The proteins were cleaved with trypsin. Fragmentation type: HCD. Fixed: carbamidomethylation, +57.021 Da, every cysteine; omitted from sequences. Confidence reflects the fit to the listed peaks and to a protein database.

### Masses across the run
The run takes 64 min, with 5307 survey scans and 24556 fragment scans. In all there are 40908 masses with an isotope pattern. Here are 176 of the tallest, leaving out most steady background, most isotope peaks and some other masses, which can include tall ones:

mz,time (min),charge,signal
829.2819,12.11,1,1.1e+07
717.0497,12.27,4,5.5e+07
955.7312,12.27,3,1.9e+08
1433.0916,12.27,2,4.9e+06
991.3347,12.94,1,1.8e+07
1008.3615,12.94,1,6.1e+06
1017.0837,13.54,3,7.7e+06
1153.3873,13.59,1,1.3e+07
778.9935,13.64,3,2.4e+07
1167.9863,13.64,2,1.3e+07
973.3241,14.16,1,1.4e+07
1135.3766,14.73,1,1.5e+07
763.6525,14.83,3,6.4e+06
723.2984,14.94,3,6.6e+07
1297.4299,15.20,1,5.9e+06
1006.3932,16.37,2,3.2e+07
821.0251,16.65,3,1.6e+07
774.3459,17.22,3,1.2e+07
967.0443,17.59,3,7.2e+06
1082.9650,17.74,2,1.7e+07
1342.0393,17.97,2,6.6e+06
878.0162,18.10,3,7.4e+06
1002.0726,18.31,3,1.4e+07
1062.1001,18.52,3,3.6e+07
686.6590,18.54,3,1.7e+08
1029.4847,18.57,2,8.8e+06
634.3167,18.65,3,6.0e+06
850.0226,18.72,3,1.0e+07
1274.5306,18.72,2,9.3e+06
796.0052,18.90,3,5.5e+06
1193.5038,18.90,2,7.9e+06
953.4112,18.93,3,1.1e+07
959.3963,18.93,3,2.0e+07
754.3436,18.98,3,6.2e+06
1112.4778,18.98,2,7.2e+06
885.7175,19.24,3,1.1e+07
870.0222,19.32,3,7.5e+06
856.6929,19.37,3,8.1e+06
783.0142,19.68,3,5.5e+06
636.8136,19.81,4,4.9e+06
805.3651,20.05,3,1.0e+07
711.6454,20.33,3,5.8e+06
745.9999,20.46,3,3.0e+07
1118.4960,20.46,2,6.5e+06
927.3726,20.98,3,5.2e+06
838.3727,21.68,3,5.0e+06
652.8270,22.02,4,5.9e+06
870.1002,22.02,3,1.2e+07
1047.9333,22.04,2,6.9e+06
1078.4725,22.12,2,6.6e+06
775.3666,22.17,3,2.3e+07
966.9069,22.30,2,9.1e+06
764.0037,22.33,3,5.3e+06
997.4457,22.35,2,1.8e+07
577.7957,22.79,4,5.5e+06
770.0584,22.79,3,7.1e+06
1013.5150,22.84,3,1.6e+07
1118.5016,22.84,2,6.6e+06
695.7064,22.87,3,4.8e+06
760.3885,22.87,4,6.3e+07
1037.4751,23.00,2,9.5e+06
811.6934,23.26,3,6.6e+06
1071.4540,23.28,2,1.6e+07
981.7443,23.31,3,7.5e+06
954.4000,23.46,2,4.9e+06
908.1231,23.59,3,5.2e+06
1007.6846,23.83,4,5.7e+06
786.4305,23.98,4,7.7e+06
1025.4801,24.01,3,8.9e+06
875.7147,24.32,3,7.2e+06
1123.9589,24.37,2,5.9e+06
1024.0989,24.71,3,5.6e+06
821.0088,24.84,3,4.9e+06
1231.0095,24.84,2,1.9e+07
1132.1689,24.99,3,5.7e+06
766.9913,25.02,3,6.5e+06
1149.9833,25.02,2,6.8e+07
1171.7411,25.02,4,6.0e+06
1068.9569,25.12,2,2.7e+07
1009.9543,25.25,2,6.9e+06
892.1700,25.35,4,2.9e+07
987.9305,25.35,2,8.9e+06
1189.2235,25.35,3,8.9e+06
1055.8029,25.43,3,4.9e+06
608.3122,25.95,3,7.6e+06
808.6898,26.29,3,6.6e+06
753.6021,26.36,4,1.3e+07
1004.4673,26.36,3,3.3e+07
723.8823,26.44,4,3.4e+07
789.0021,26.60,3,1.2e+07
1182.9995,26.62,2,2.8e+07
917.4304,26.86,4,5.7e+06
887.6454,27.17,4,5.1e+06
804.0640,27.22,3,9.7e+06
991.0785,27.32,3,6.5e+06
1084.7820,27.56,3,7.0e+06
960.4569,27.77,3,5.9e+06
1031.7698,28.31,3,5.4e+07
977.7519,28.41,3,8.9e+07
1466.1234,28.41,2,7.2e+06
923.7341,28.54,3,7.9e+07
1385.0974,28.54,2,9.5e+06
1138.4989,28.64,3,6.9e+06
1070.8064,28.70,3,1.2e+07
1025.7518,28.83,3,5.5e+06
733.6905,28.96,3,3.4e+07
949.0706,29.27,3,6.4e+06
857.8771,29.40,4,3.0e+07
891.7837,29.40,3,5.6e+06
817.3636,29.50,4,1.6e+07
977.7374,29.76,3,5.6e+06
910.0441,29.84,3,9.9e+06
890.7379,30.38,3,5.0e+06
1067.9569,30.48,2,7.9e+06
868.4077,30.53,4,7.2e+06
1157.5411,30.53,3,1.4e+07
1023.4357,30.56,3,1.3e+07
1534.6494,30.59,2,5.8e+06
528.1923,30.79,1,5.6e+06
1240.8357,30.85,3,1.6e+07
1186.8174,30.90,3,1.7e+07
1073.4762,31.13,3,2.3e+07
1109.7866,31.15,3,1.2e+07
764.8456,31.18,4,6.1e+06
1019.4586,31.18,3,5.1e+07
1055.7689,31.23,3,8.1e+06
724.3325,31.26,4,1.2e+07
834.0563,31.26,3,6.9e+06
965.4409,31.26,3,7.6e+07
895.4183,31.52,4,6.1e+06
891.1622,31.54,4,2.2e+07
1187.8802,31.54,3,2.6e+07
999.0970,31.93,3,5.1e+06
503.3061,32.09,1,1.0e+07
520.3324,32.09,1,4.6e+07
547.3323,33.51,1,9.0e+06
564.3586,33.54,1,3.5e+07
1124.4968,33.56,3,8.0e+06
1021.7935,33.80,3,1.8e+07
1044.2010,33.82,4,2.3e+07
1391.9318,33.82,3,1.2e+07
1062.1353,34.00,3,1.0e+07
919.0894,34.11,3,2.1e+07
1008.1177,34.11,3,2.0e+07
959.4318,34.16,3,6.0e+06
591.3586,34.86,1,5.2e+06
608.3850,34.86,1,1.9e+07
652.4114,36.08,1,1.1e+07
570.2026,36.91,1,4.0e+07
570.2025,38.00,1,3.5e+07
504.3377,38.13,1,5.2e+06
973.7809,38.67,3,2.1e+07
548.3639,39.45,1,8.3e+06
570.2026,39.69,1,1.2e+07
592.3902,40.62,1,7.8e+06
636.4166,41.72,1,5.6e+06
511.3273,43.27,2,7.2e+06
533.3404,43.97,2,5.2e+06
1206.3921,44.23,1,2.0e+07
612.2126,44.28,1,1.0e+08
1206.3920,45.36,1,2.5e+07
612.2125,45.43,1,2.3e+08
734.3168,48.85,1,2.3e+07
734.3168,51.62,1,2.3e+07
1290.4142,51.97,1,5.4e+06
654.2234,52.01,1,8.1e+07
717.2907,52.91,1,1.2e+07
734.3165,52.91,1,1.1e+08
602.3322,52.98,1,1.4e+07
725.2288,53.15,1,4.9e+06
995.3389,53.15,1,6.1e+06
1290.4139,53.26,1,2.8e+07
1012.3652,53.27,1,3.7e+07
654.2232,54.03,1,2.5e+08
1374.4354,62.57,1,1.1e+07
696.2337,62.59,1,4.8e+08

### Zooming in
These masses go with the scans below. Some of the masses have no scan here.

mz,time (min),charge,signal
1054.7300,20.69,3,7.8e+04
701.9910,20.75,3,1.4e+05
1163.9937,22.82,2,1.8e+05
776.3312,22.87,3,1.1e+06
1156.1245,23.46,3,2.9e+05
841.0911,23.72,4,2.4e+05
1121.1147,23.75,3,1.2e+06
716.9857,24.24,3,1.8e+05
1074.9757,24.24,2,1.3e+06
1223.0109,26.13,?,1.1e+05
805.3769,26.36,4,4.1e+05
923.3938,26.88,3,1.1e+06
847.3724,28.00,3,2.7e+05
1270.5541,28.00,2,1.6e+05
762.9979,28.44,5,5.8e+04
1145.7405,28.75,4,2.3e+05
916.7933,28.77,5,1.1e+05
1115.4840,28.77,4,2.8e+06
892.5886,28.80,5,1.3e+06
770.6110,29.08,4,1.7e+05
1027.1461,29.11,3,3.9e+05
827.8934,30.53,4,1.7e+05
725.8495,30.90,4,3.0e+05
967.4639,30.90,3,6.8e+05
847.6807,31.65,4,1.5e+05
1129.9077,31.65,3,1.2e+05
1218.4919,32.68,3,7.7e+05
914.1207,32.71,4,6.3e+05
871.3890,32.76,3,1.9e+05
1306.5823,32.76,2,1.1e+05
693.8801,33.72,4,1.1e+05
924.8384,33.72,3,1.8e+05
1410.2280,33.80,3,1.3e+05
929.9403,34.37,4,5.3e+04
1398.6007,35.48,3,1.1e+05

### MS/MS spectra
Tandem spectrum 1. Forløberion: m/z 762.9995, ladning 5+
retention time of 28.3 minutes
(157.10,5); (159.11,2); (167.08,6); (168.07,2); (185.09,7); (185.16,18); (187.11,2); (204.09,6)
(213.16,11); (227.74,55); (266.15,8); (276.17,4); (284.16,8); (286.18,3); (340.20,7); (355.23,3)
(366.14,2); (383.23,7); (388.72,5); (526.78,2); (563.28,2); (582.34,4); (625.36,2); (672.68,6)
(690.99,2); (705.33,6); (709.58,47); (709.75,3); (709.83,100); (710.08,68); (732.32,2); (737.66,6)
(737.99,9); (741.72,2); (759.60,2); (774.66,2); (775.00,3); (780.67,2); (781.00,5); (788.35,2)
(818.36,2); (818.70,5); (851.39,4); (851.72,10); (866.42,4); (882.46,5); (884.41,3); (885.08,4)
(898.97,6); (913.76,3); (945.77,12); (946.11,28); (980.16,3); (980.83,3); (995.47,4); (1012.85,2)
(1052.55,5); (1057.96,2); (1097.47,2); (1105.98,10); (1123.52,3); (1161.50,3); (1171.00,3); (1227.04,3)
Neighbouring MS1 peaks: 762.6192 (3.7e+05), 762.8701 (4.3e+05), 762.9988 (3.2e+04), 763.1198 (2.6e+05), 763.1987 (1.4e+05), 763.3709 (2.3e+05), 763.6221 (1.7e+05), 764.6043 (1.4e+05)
Assignment: TNRPLPPPPSQRPTEQPPGVGQVQEAPSIGVNNSHK [60%]
Identified fragments:
  340.20 b6++
  898.97 b16++
  1052.55 y10
  388.72 b7++
  582.34 b5
  980.16 y28+++
  526.78 y10++
  759.60 precursor-NH3^5
Probably mixed in: VIPSVVIEPASNHEGEEHQETTTGTETR [z=4] - b2 213.16, y2 276.17, y5 563.28, y8 866.42, y9 995.47, y10 1123.52

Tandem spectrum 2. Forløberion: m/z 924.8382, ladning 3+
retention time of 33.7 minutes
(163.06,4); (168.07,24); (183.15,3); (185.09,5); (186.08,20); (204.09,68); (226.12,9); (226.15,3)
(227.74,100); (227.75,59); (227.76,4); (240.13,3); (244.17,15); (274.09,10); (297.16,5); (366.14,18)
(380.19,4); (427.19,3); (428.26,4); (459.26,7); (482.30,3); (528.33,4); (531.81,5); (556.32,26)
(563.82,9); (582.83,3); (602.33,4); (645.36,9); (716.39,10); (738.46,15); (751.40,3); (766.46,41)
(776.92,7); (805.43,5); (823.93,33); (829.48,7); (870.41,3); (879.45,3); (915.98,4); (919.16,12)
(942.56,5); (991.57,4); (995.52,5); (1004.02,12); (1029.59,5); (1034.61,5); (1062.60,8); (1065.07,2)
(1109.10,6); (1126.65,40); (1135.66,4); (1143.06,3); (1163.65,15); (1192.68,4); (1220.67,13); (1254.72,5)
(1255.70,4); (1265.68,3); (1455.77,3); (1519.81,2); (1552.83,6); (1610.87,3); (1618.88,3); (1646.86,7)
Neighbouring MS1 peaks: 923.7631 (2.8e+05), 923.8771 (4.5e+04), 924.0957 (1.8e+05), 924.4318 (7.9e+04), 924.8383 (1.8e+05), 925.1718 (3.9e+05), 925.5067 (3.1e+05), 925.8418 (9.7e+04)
Assignment: RATVQPLPQATGPSNQPSLLASVSQPK [99%]
Identified fragments:
  766.46 b7
  1126.65 y11
  823.93 b16++
  556.32 b5
  244.17 y2
  1163.65 b11
  738.46 a7
  1220.67 b12
  919.16 precursor-NH3+++
  1004.02 y20++
  716.39 y7
  226.12 int. QP
  563.82 y11++
  645.36 y6
  1062.60 b10
  459.26 y4
  776.92 y15++
  1646.86 b16
  829.48 y8
  1552.83 y15
  1109.10 y22++
  185.09 int. PS
  942.56 y9
  1034.61 a10
  297.16 int. PQA
  805.43 y16++
  531.81 b10++
  1029.59 y10
  995.52 y20-NH3++
  428.26 b4
  1135.66 a11
  991.57 b9
  528.33 a5
  915.98 b18++
  1192.68 a12
  1455.77 y14
  751.40 b15-NH3++
  482.30 int. PSLLA
  427.19 int. PSNQ
  226.15 y2-H2O

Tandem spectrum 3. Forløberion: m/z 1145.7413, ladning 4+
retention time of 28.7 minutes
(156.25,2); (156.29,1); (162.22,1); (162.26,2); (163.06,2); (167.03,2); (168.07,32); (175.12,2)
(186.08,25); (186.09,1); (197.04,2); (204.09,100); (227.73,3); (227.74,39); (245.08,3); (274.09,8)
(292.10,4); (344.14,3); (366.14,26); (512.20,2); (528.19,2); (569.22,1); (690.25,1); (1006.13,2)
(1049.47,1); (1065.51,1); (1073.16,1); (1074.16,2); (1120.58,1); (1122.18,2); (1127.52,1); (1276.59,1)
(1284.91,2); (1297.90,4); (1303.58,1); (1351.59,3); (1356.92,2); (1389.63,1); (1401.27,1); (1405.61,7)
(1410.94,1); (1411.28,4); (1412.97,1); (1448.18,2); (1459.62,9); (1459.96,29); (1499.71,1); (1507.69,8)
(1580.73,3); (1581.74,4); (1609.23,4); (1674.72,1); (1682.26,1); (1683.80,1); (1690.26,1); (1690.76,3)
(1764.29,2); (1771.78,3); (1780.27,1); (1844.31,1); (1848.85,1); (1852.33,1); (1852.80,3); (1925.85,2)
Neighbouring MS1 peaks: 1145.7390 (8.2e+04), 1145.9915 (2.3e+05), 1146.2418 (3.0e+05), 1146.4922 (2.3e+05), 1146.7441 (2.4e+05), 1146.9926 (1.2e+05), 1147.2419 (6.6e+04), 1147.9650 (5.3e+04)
Assignment: EDVVFTCQVEHDSQPAITENHTVR plus an N-glycan near 1769 Da; its composition is open [90%]
Identified fragments:
  204.09 HexNAc
  168.07 HexNAc-2H2O
  366.14 HexHexNAc
  186.08 HexNAc-H2O
  1459.62 b12
  1507.69 Y1++
  1609.23 Y2++
  1690.76 Y3++ iso1
  344.14 b3
  1580.73 Y1+Fuc++
  1771.78 b15
  245.08 b2
  512.20 HexHexNAcFuc
  528.19 Hex2HexNAc
  175.12 y1
  1120.58 y10-NH3
  1682.26 Y2+Fuc++
  1690.26 Y3++
  1852.33 Y5++
  1674.72 b14
  1073.16 Y2+++

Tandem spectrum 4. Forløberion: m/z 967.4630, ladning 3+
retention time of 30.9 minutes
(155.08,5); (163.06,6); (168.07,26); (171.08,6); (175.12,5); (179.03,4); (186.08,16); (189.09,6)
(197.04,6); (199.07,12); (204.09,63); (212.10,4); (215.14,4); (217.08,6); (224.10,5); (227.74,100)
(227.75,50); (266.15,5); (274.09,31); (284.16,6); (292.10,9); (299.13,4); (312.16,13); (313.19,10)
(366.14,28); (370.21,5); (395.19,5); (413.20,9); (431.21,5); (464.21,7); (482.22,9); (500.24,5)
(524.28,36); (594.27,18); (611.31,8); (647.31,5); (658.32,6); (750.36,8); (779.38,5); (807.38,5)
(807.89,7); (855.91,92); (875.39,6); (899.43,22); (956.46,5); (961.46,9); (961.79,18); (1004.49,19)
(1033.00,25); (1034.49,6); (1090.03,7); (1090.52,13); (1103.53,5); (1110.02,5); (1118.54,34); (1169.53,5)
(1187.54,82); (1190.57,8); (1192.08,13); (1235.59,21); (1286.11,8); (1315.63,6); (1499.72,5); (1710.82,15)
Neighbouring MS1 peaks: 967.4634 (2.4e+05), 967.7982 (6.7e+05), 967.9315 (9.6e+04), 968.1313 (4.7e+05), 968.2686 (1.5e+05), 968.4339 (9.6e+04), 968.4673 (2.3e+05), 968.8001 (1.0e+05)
Assignment: ESLTSFGNGPLSPGGPSKPGGGGGGPGSGSTSR [99%]
Identified fragments:
  855.91 y21++
  1187.54 y15
  524.28 int. PGGPSK
  1118.54 y27++
  1033.00 y25++
  899.43 y22++
  1235.59 y29++
  1004.49 y24++
  961.79 precursor-NH3+++
  1710.82 y21
  1192.08 y28++
  312.16 b3-H2O
  199.07 b2-H2O
  313.19 int. PSK
  413.20 b4-H2O
  961.46 precursor-H2O+++
  750.36 y18++
  1190.57 b12
  1286.11 y30++
  1090.03 y26++
  807.89 y20++ iso1
  875.39 b9-H2O
  217.08 b2
  658.32 y16++
  1315.63 y16
  189.09 a2
  370.21 int. GPSK
  1103.53 b11
  500.24 b5-H2O
  1110.02 y27-NH3++
  807.38 y20++
  1169.53 y15-H2O
  155.08 int. GP
  431.21 b4
  647.31 b6-H2O
  1499.72 y18
  175.12 y1
  212.10 int. PGG
  215.14 int. LT
  299.13 int. SPGG

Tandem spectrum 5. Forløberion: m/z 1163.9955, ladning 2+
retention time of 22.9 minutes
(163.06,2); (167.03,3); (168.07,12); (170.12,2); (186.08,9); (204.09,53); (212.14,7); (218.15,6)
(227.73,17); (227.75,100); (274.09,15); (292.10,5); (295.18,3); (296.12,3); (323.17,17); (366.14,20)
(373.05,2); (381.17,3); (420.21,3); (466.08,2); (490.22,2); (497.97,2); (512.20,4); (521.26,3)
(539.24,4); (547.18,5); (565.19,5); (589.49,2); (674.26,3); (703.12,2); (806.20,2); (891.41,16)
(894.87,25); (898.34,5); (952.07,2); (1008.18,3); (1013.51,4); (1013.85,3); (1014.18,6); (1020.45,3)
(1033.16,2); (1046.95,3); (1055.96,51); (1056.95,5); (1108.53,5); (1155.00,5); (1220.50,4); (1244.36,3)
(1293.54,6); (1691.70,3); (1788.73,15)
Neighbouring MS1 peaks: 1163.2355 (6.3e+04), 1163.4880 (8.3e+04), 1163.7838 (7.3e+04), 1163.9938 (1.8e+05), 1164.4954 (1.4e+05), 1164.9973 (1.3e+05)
Assignment: ESPPQPPADDGSEEPGSETSDAK [90%]
Identified fragments:
  1055.96 y21++
  894.87 y18++
  323.17 int. PPQ
  891.41 y9
  1788.73 y18
  218.15 y2
  1293.54 y13
  539.24 b5
  381.17 int. PPAD
  1046.95 y21-H2O++
  1691.70 y17
  1020.45 y10
  420.21 y4
  296.12 b3-H2O
  521.26 y5

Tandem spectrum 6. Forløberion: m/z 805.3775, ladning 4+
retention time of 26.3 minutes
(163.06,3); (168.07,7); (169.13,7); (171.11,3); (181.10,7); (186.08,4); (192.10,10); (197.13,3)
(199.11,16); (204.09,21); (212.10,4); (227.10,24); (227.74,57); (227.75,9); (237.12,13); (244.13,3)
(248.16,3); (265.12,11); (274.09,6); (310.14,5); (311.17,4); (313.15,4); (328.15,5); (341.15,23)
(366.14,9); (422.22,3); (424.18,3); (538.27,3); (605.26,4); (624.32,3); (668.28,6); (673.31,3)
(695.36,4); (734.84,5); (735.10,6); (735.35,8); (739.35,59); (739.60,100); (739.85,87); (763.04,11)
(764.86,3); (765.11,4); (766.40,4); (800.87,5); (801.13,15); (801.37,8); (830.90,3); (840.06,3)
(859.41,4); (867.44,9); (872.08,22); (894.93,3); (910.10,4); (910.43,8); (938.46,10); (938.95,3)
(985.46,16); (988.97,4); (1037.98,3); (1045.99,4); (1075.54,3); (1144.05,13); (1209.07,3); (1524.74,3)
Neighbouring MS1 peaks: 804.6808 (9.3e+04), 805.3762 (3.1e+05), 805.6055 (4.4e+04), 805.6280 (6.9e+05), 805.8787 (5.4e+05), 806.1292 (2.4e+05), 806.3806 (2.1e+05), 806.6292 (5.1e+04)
Assignment: YTPENPTEPVNTSAGHYGVEHATAATTSSTK [99%]
Identified fragments:
  739.60 y29++++ iso1
  739.85 y29++++ iso2
  739.35 y29++++
  341.15 int. PEN
  872.08 y26+++
  985.46 y29+++
  801.13 precursor-NH3++++
  1144.05 y23++
  237.12 a2
  763.04 y23+++
  265.12 b2
  867.44 y9
  910.43 y27+++ iso1
  668.28 int. PENPTE
  310.14 int. TPE-H2O
  800.87 precursor-H2O++++
  328.15 int. TPE
  766.40 y8
  695.36 y7
  605.26 b5
  988.97 y20++
  910.10 y27+++
  311.17 int. PVN
  859.41 y17++
  1045.99 y21++
  313.15 int. NPT
  1075.54 y11
  422.22 y4
  830.90 y16++
  248.16 y2
  624.32 y6
  244.13 int. ATA
  894.93 y18++
  538.27 y11++

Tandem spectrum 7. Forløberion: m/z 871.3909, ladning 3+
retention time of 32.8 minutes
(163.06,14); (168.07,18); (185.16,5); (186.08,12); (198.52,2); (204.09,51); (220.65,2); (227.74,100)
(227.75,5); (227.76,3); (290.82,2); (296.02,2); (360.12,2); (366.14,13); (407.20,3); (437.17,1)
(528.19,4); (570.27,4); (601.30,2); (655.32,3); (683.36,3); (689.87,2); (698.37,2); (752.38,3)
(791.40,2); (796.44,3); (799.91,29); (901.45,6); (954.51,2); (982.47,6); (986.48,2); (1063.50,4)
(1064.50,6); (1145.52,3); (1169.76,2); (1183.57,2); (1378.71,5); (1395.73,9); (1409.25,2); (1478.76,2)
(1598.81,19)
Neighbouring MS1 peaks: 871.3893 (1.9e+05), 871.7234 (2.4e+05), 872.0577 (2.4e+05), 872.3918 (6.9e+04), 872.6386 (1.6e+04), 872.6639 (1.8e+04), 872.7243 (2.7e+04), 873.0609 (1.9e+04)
Assignment: LVDN[Glycan:HexNAc2Hex5]GTLLYTMR [90%]
Identified fragments:
  204.09 HexNAc
  799.91 Y1++
  1598.81 Y1
  168.07 HexNAc-2H2O
  366.14 HexHexNAc
  186.08 HexNAc-H2O
  1395.73 Y0
  901.45 Y2++
  982.47 Y3++
  185.16 a2
  528.19 Hex2HexNAc
  570.27 y4
  1063.50 Y4++
  655.32 Y3+++
  407.20 y3
  796.44 y6
  683.36 y5
  1183.57 y10
  954.51 y8
  698.37 Y0++
  601.30 Y2+++

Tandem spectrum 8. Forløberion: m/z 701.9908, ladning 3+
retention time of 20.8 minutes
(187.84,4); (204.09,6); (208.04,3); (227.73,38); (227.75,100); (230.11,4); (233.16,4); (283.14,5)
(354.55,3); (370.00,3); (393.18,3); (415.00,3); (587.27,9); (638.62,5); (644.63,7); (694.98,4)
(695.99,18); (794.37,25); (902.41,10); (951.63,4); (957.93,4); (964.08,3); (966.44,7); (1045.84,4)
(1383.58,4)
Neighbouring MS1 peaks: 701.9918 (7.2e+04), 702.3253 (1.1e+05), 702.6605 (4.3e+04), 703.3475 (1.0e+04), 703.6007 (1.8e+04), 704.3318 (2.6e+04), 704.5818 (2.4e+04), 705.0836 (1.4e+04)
Assignment: ATQSEPGEEPRHPTPPESGT [60%]
Identified fragments:
  794.37 y15++
  695.99 precursor-H2O+++
  902.41 y17++
  587.27 y6
  644.63 y18+++
  966.44 y18++
  283.14 b3-H2O
  957.93 y18-NH3++

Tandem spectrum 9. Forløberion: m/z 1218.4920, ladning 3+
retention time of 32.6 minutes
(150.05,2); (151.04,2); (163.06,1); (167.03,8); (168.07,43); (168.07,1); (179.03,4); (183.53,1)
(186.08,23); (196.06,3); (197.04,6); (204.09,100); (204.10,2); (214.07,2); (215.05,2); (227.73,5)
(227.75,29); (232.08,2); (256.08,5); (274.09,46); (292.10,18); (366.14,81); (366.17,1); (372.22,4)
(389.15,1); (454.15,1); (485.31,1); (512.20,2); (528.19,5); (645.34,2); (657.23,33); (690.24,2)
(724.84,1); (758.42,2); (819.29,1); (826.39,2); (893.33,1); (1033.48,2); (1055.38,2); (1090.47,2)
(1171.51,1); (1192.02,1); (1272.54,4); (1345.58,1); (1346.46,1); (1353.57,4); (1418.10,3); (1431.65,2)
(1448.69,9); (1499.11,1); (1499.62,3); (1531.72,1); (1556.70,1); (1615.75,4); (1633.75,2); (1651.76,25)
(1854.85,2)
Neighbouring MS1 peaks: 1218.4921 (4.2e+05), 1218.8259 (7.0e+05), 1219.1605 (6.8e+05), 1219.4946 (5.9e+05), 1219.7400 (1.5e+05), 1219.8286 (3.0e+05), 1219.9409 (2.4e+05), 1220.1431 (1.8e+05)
Assignment: NSTLCDLCIGPAK, glycosylated (about 2205 Da of glycan, composition uncertain) [90%]
Identified fragments:
  204.09 HexNAc
  366.14 HexHexNAc
  274.09 NeuAc-H2O
  168.07 HexNAc-2H2O
  657.23 HexHexNAcNeuAc
  1651.76 Y1
  186.08 HexNAc-H2O
  292.10 NeuAc
  1448.69 Y0
  528.19 Hex2HexNAc
  372.22 y4
  826.39 Y1++
  758.42 y7
  1854.85 Y2
  645.34 y6
  1033.48 y9
  485.31 y5
  389.15 int. LCD
  724.84 Y0++

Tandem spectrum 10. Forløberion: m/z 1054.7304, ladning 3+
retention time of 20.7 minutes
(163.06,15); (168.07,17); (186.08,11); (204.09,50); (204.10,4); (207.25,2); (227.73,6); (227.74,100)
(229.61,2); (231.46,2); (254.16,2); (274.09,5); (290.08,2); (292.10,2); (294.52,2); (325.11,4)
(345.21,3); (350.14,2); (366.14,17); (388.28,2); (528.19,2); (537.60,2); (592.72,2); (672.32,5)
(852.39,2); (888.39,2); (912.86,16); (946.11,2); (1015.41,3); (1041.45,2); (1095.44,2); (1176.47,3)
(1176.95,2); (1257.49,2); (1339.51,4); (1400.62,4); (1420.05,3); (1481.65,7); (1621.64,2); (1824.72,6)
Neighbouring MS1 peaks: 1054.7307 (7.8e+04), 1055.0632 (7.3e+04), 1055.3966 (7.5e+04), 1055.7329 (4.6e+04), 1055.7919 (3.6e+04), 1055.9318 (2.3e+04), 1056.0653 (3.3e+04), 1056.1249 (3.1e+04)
Assignment: ECLGNCSEPDDPTK with an N-glycan of about 1541 Da, composition not settled [90%]
Identified fragments:
  204.09 HexNAc
  366.14 HexHexNAc
  168.07 HexNAc-2H2O
  912.86 Y1++
  186.08 HexNAc-H2O
  1824.72 Y1
  672.32 y6
  1176.47 Y4++
  345.21 y3
  888.39 y8
  1257.49 Y5++
  1095.44 Y3++
  528.19 Hex2HexNAc
  1621.64 Y0
  290.08 b2

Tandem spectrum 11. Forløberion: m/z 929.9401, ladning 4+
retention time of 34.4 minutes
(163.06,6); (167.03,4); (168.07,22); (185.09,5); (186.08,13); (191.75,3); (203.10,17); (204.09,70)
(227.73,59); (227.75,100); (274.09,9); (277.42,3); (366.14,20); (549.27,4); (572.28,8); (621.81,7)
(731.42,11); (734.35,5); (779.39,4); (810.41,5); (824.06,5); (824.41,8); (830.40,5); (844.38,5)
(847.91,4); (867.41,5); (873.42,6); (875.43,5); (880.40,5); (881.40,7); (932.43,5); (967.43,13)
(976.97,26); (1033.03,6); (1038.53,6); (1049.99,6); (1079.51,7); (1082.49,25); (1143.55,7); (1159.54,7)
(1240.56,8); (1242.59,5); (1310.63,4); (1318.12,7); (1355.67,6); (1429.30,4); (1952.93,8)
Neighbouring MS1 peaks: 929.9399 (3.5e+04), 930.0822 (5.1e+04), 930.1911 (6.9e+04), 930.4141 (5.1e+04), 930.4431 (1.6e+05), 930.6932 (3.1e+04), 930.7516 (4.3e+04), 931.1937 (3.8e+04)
Assignment: VGGAKPAGGDFGEVLNSTANATSTTTTEPPPEQTTESP [60%]
Identified fragments:
  1082.49 y10
  203.10 y2
  967.43 y9-H2O
  572.28 b13++
  1143.55 b13
  1318.12 b28++
  621.81 b14++
  1355.67 b15
  810.41 b10
  185.09 y2-H2O
  1242.59 b14

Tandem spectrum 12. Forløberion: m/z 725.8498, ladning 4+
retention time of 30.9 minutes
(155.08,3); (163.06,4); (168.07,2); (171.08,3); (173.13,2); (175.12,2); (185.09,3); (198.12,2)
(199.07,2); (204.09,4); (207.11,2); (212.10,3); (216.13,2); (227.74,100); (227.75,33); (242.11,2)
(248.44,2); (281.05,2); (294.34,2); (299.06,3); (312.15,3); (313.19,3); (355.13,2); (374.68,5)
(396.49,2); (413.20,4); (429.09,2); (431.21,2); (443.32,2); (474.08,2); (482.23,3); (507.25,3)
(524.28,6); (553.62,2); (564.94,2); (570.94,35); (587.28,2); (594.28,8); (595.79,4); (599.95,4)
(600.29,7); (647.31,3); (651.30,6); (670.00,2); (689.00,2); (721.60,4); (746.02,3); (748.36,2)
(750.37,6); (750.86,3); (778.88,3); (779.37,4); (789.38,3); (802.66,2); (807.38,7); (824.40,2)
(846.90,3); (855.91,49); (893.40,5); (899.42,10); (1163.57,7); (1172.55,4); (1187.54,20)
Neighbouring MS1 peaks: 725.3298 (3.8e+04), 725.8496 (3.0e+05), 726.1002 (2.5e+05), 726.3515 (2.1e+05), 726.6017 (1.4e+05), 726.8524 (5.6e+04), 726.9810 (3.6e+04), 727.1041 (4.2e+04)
Same neutral mass as scan 4, at another charge and at about the same time. Recurring here: that scan's b4, y1, y15, y18++, y20++, y21++ and y22++.
Assignment: ESLTSFGNGPLSPGGPSKPGGGGGGPGSGSTSR [90%]
Identified fragments:
  855.91 y21++
  570.94 y21+++
  1187.54 y15
  899.42 y22++
  594.28 y6
  600.29 y22+++ iso1
  807.38 y20++
  524.28 int. PGGPSK
  750.37 y18++
  651.30 y7
  374.68 y8++
  893.40 b9
  721.60 precursor-NH3++++
  599.95 y22+++
  413.20 b4-H2O
  1172.55 b12-H2O
  779.37 y19++ iso1
  155.08 int. GP
  313.19 int. PSK
  746.02 y27+++
  778.88 y19++
  312.15 b3-H2O
  507.25 y5
  647.31 b6-H2O
  212.10 int. PGG
  846.90 y21-H2O++
  185.09 int. SP
  199.07 b2-H2O
  748.36 y8
  175.12 y1
  431.21 b4
  198.12 int. SK-H2O
  242.11 int. SPG
  216.13 int. SK
  670.00 y24+++
  689.00 y25+++

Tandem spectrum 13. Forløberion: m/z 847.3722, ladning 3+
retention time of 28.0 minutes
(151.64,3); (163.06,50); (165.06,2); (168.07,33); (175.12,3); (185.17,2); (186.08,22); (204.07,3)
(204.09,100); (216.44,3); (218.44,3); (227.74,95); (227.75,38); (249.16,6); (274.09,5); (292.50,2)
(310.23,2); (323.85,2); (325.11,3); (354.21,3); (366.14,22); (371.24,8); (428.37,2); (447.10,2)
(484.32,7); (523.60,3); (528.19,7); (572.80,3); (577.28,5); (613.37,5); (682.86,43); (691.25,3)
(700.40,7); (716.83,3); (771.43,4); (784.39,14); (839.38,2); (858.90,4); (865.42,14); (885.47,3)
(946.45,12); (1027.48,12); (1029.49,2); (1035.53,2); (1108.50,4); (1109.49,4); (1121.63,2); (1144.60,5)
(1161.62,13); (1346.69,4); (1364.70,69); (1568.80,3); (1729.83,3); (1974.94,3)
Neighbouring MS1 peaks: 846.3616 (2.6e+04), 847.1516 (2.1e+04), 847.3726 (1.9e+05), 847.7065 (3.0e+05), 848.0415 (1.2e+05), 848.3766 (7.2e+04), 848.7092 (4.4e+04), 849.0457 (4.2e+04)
Assignment: IYN[Glycan:HexNAc2Hex6]ASELPVR [90%]
Identified fragments:
  204.09 HexNAc
  1364.70 Y1
  682.86 Y1++
  168.07 HexNAc-2H2O
  366.14 HexHexNAc
  186.08 HexNAc-H2O
  784.39 Y2++
  865.42 Y3++
  1161.62 Y0
  946.45 Y4++
  1027.48 Y5++
  371.24 y3
  700.40 y6
  528.19 Hex2HexNAc
  484.32 y4
  249.16 a2
  613.37 y5
  577.28 Y3+++
  771.43 y7
  175.12 y1
  885.47 y8
  1729.83 Y3
  354.21 y3-NH3

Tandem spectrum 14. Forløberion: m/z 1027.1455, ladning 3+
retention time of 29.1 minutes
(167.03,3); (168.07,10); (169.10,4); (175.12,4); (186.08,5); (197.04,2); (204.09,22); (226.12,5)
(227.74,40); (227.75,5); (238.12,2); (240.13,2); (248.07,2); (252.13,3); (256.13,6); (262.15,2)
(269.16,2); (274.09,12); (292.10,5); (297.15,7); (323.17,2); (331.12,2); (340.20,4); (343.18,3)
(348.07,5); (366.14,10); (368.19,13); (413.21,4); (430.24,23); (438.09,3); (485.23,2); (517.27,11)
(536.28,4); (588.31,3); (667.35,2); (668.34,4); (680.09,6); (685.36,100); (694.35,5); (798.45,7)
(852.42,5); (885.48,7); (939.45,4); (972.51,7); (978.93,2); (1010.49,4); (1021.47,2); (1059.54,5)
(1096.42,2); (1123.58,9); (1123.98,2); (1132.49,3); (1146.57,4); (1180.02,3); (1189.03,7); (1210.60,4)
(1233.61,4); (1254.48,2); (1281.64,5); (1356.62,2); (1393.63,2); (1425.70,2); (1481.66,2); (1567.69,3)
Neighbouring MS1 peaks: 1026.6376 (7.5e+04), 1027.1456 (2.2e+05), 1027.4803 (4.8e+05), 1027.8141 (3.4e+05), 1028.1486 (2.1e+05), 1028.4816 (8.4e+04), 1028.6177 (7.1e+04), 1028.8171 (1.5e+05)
Assignment: GPAAAPASASASALSAGSSSSCSSSSSLPASPASR [99%]
Identified fragments:
  685.36 y7
  430.24 y4
  368.19 b5
  517.27 y5
  1123.58 b14
  972.51 y10
  798.45 y8
  297.15 b4
  885.48 y9
  256.13 int. PAS
  852.42 b11
  1281.64 b16
  1059.54 y11
  226.12 b3
  694.35 b9
  536.28 b7
  1010.49 b13
  1210.60 b15
  169.10 int. PA
  175.12 y1
  413.21 y4-NH3
  340.20 a5
  1233.61 y13
  668.34 y7-NH3
  939.45 b12
  1146.57 y12
  588.31 y6
  1567.69 y16
  343.18 y7++
  485.23 int. PASASA
  238.12 int. PAS-H2O
  1393.63 y14
  248.07 int. SC
  240.13 int. PAA
  667.35 y7-H2O
  262.15 y2
  1021.47 precursor-NH3+++
  1356.62 y30++
  269.16 a4
  1425.70 b18
  978.93 y21++

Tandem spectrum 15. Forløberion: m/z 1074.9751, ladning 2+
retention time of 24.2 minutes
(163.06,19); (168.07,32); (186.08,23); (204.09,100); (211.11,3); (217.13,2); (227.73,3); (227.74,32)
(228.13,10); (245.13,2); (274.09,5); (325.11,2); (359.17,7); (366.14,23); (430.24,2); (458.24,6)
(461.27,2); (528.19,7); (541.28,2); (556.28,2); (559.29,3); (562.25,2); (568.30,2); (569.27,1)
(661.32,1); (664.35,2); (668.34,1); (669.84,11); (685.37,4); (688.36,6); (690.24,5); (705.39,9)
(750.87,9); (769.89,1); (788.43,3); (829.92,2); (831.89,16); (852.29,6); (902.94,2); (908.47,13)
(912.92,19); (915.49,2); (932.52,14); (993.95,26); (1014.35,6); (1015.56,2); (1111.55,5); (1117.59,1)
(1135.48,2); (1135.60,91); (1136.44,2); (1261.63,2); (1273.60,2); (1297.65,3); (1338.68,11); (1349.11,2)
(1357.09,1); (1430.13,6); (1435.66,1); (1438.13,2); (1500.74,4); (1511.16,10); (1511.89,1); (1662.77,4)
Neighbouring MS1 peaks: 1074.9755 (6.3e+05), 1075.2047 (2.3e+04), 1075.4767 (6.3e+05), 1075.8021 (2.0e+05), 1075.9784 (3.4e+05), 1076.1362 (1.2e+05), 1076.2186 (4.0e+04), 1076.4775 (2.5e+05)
Assignment: VQPFN[Glycan:HexNAc2Hex5]VTK [90%]
Identified fragments:
  204.09 HexNAc
  1135.60 Y1
  168.07 HexNAc-2H2O
  366.14 HexHexNAc
  186.08 HexNAc-H2O
  912.92 Y5++
  831.89 Y4++
  932.52 Y0
  669.84 Y2++
  1338.68 Y2
  228.13 b2
  750.87 Y3++
  705.39 y6
  359.17 int. PFN
  528.19 Hex2HexNAc
  688.36 y6-NH3
  458.24 int. PFNV
  1662.77 Y4
  1500.74 Y3
  685.37 b6
  211.11 b2-NH3
  559.29 int. PFNVT
  568.30 Y1++
  461.27 y4
  245.13 int. PF
  217.13 int. PF-CO
  668.34 b6-NH3
  569.27 b5-NH3

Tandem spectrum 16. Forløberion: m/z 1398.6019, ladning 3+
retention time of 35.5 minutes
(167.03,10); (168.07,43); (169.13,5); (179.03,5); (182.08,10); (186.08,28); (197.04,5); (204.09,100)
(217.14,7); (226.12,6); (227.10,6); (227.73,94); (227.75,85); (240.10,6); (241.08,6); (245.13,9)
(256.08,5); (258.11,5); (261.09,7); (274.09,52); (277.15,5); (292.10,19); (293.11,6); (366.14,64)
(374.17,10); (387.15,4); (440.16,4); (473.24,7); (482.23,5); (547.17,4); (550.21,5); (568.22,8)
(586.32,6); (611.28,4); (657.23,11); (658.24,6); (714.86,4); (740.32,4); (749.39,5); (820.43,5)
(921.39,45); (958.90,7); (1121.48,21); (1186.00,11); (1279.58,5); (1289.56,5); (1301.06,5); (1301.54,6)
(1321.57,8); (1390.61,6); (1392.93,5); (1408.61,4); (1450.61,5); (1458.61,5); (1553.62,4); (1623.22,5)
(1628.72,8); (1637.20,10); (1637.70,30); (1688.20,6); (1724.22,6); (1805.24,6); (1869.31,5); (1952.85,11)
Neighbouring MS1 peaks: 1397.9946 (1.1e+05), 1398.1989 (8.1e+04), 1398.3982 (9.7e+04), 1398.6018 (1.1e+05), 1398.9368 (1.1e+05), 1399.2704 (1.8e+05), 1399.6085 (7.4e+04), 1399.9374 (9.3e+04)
Assignment: LMEVLYASDEQEGQTEEPEVEEQTHDQQPQQQEEY [90%]
Identified fragments:
  921.39 y7
  1637.70 b28++ iso1
  1121.48 y18++
  1952.85 b17
  1186.00 y19++
  1637.20 b28++
  182.08 y1
  374.17 b3
  245.13 b2
  568.22 y4
  217.14 a2
  958.90 y15++
  473.24 b4
  293.11 y2-H2O
  1390.61 b12-H2O
  586.32 b5
  1279.58 b11
  1392.93 precursor-NH3+++
  1301.06 y21++
  482.23 int. QQPQ
  820.43 b7
  749.39 b6
  550.21 y4-H2O
  1869.31 b32-NH3++
  740.32 int. PQQQEE
  387.15 int. EQE
  440.16 y3
  611.28 int. PQQQE

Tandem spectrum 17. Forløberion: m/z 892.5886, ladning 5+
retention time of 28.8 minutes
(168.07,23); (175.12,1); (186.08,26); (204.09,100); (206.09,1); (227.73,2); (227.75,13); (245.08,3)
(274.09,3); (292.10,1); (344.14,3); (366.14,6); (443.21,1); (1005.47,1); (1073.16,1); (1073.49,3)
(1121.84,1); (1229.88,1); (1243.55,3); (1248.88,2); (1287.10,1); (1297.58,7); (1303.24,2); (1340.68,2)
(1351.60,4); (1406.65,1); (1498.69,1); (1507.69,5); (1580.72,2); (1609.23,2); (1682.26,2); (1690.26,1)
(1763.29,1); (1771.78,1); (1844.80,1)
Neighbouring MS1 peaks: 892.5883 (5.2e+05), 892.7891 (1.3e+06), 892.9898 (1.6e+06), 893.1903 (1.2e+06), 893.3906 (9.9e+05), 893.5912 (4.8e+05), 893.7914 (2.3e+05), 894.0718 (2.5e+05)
Assignment: EDVVFTCQVEHDSQPAITENHTVR, glycosylated (about 1648 Da of glycan, composition uncertain) [90%]
Identified fragments:
  204.09 HexNAc
  186.08 HexNAc-H2O
  168.07 HexNAc-2H2O
  366.14 HexHexNAc
  1507.69 Y1++
  245.08 b2
  344.14 b3
  1073.49 Y2+++ iso1
  1609.23 Y2++
  1580.72 Y1+Fuc++
  1682.26 Y2+Fuc++
  1121.84 Y2+Fuc+++
  1690.26 Y3++
  1005.47 Y1+++
  443.21 b4
  1073.16 Y2+++
  175.12 y1

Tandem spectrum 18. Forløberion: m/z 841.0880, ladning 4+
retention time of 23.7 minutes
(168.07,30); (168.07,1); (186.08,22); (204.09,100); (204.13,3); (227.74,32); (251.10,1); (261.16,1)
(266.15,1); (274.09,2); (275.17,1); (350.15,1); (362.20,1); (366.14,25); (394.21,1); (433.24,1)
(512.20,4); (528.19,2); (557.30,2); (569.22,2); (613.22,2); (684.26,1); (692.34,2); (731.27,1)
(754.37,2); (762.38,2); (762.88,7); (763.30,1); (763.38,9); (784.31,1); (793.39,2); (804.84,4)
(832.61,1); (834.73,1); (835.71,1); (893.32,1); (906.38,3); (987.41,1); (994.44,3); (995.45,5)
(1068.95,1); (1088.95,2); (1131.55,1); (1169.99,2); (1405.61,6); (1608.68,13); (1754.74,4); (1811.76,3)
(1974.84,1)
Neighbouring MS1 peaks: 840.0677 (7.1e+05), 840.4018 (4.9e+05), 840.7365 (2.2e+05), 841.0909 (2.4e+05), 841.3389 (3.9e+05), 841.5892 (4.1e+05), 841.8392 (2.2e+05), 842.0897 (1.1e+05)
Assignment: DYGNYTCVATNK with an N-glycan of about 1956 Da, composition not settled [90%]
Identified fragments:
  204.09 HexNAc
  168.07 HexNAc-2H2O
  366.14 HexHexNAc
  186.08 HexNAc-H2O
  1608.68 Y1
  1405.61 Y0
  512.20 HexHexNAcFuc
  1754.74 Y1+Fuc
  804.84 Y1++
  906.38 Y2++
  1811.76 Y2
  793.39 y7
  528.19 Hex2HexNAc
  613.22 b5
  692.34 y6
  433.24 y4
  987.41 Y3++
  362.20 y3
  261.16 y2
  251.10 a2

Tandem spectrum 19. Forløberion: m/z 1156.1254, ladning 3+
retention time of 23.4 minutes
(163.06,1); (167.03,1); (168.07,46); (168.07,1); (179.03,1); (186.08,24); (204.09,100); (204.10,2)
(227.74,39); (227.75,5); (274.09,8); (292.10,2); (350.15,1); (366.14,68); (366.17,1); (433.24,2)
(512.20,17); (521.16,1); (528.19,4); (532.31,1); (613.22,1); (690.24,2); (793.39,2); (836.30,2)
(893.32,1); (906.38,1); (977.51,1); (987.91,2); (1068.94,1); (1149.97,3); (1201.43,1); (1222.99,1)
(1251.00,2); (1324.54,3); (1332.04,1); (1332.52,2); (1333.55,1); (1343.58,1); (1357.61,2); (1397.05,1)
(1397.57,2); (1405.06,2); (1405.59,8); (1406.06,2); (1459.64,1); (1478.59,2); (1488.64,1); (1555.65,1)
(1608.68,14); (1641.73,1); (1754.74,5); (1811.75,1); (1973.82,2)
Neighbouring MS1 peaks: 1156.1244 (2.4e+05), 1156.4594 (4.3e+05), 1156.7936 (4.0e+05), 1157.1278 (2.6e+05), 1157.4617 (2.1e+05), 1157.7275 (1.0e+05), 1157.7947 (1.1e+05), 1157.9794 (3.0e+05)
Assignment: DYGN[Glycan:HexNAc4Hex5Fuc1NeuAc1]YTCVATNK with an M+1 precursor [90%]
Identified fragments:
  204.09 HexNAc
  366.14 HexHexNAc
  168.07 HexNAc-2H2O
  186.08 HexNAc-H2O
  512.20 HexHexNAcFuc
  1608.68 Y1
  1405.59 Y0
  274.09 NeuAc-H2O
  1754.74 Y1+Fuc
  528.19 Hex2HexNAc
  292.10 NeuAc
  433.24 y4
  1973.82 Y3
  793.39 y7
  906.38 Y2++
  1811.75 Y2
  532.31 y5
  613.22 b5

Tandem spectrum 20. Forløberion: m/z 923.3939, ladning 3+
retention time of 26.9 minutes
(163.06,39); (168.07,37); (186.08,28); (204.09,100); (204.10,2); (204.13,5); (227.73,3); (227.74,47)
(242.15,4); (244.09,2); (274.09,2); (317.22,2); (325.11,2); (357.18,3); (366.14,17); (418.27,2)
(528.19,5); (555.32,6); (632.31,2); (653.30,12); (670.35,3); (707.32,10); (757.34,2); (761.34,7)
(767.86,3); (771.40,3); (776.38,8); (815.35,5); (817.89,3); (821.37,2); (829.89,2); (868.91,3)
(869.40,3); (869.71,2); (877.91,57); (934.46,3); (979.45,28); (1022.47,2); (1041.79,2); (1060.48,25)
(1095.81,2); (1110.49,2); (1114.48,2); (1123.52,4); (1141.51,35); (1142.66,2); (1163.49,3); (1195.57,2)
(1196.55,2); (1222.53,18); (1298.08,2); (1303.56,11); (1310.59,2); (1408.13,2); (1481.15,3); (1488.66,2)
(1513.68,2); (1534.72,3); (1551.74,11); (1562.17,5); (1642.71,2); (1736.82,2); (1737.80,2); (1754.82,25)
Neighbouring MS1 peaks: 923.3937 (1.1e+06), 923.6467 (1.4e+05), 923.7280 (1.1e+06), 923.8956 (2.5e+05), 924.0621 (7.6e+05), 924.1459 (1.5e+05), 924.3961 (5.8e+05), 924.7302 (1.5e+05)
Assignment: IQDFN[Glycan:HexNAc2Hex5]YTDHTLGK [90%]
Identified fragments:
  204.09 HexNAc
  877.91 Y1++
  168.07 HexNAc-2H2O
  1141.51 Y4++
  979.45 Y2++
  186.08 HexNAc-H2O
  1754.82 Y1
  1060.48 Y3++
  1222.53 Y5++
  366.14 HexHexNAc
  653.30 Y2+++
  1551.74 Y0
  707.32 Y3+++
  776.38 Y0++
  761.34 Y4+++
  555.32 y5
  204.13 y2
  528.19 Hex2HexNAc
  815.35 Y5+++
  242.15 b2
  670.35 y6
  771.40 y7
  357.18 b3
  934.46 y8
  418.27 y4
  317.22 y3
  1310.59 y11
  1195.57 y10
  244.09 int. QD

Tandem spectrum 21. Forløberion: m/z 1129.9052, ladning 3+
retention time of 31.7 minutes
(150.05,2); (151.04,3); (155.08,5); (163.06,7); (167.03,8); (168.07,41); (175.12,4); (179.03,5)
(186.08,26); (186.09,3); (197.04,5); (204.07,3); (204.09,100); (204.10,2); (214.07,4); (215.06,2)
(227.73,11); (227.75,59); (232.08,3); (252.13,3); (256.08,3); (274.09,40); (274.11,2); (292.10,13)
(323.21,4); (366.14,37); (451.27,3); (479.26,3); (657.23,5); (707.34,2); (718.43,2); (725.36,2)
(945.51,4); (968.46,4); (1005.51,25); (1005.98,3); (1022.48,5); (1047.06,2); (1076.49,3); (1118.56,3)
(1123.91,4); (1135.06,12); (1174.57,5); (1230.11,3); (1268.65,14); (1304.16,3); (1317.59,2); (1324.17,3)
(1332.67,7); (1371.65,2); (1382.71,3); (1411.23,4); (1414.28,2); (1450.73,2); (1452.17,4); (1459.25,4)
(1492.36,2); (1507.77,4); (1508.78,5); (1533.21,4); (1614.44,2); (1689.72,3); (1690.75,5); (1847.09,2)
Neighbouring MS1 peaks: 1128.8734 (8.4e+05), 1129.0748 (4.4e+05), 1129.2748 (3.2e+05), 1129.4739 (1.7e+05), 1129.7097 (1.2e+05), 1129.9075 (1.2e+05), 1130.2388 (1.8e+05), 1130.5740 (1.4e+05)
Assignment: QSGTPPGVGAPGIPGASVVGGAGGREPSTTSGGGQLNR [60%]
Identified fragments:
  1268.65 y28++
  1135.06 y25++
  1332.67 y30++
  1174.57 y12
  175.12 y1
  1123.91 precursor-H2O+++
  1507.77 y34++
  1459.25 y33++
  1304.16 y29++
  1324.17 y30-NH3++
  1450.73 y33-NH3++
  707.34 b8-NH3

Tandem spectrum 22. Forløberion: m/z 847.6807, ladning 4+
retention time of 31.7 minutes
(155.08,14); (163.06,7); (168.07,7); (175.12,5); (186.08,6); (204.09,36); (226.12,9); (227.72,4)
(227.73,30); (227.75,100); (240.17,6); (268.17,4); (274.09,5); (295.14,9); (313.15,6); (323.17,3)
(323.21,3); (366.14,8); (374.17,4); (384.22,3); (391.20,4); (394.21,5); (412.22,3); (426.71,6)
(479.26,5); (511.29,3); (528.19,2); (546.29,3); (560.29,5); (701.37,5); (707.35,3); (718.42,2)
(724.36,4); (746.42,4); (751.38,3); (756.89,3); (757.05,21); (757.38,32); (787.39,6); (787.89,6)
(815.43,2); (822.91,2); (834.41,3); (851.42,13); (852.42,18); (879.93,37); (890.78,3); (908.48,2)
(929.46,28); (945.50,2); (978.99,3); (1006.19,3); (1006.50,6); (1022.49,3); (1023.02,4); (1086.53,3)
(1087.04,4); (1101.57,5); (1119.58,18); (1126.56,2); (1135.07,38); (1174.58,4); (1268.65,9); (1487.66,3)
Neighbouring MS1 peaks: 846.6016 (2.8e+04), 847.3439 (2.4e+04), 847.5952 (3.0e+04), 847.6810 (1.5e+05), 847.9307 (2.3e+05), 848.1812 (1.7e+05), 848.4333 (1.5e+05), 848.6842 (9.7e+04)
Assignment: QSGTPPGVGAPGIPGASVVGGAGGREPSTTSGGGQLNR [90%]
Identified fragments:
  1135.07 y25++
  879.93 y19++
  757.38 y25+++ iso1
  929.46 y20++
  757.05 y25+++
  852.42 b10
  1119.58 b13
  851.42 y18++
  1268.65 y28++
  226.12 int. GAP
  787.89 y16++ iso1
  1006.50 b12
  787.39 y16++
  313.15 int. PGAS
  1101.57 b13-H2O
  175.12 y1
  701.37 y7
  479.26 int. PPGVGA
  1174.58 y12
  374.17 b4
  268.17 int. PGI
  1087.04 y24++ iso1
  724.36 b8
  978.99 y21++
  834.41 b10-H2O
  511.29 int. PGASVV
  1086.53 y24++
  412.22 int. PGASV
  822.91 y17++
  1126.56 y25-NH3++

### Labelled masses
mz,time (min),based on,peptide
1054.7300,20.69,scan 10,"ECLGNCSEPDDPTK with an N-glycan of about 1541 Da, composition not settled"
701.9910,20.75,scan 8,ATQSEPGEEPRHPTPPESGT (uncertain)
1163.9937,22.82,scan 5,ESPPQPPADDGSEEPGSETSDAK
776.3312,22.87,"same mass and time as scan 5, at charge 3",ESPPQPPADDGSEEPGSETSDAK
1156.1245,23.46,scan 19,DYGN[Glycan:HexNAc4Hex5Fuc1NeuAc1]YTCVATNK with an M+1 precursor
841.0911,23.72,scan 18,DYGNYTCVATNK carrying about 1956 Da of N-glycan of unsettled composition
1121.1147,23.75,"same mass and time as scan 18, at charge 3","DYGNYTCVATNK, glycosylated (about 1956 Da of glycan, composition uncertain)"
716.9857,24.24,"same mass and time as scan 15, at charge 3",VQPFN[Glycan:HexNAc2Hex5]VTK
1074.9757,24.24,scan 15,VQPFN[Glycan:HexNAc2Hex5]VTK
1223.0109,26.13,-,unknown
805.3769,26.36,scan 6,YTPENPTEPVNTSAGHYGVEHATAATTSSTK
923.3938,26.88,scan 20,IQDFN[Glycan:HexNAc2Hex5]YTDHTLGK
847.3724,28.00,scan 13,IYN[Glycan:HexNAc2Hex6]ASELPVR
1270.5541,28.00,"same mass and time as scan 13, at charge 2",IYN[Glycan:HexNAc2Hex6]ASELPVR
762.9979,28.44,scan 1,TNRPLPPPPSQRPTEQPPGVGQVQEAPSIGVNNSHK (uncertain)
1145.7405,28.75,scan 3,EDVVFTCQVEHDSQPAITENHTVR plus an N-glycan near 1769 Da; its composition is open
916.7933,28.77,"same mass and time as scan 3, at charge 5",EDVVFTCQVEHDSQPAITENHTVR carrying about 1769 Da of N-glycan of unsettled composition
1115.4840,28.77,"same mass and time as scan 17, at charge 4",EDVVFTCQVEHDSQPAITENHTVR plus an N-glycan near 1648 Da; its composition is open
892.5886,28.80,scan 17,"EDVVFTCQVEHDSQPAITENHTVR with an N-glycan of about 1648 Da, composition not settled"
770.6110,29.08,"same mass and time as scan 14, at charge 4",GPAAAPASASASALSAGSSSSCSSSSSLPASPASR
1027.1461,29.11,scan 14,GPAAAPASASASALSAGSSSSCSSSSSLPASPASR
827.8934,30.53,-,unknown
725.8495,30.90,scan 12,ESLTSFGNGPLSPGGPSKPGGGGGGPGSGSTSR
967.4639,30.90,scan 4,ESLTSFGNGPLSPGGPSKPGGGGGGPGSGSTSR
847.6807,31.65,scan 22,QSGTPPGVGAPGIPGASVVGGAGGREPSTTSGGGQLNR
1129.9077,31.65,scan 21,QSGTPPGVGAPGIPGASVVGGAGGREPSTTSGGGQLNR (uncertain)
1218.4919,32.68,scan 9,NSTLCDLCIGPAK plus an N-glycan near 2205 Da; its composition is open
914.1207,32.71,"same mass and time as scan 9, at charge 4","NSTLCDLCIGPAK with an N-glycan of about 2205 Da, composition not settled"
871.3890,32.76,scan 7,LVDN[Glycan:HexNAc2Hex5]GTLLYTMR
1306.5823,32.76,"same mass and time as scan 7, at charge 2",LVDN[Glycan:HexNAc2Hex5]GTLLYTMR
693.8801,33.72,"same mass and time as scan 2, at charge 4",RATVQPLPQATGPSNQPSLLASVSQPK
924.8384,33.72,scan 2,RATVQPLPQATGPSNQPSLLASVSQPK
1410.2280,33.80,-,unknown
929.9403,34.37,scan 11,VGGAKPAGGDFGEVLNSTANATSTTTTEPPPEQTTESP (uncertain)
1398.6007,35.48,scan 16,LMEVLYASDEQEGQTEEPEVEEQTHDQQPQQQEEY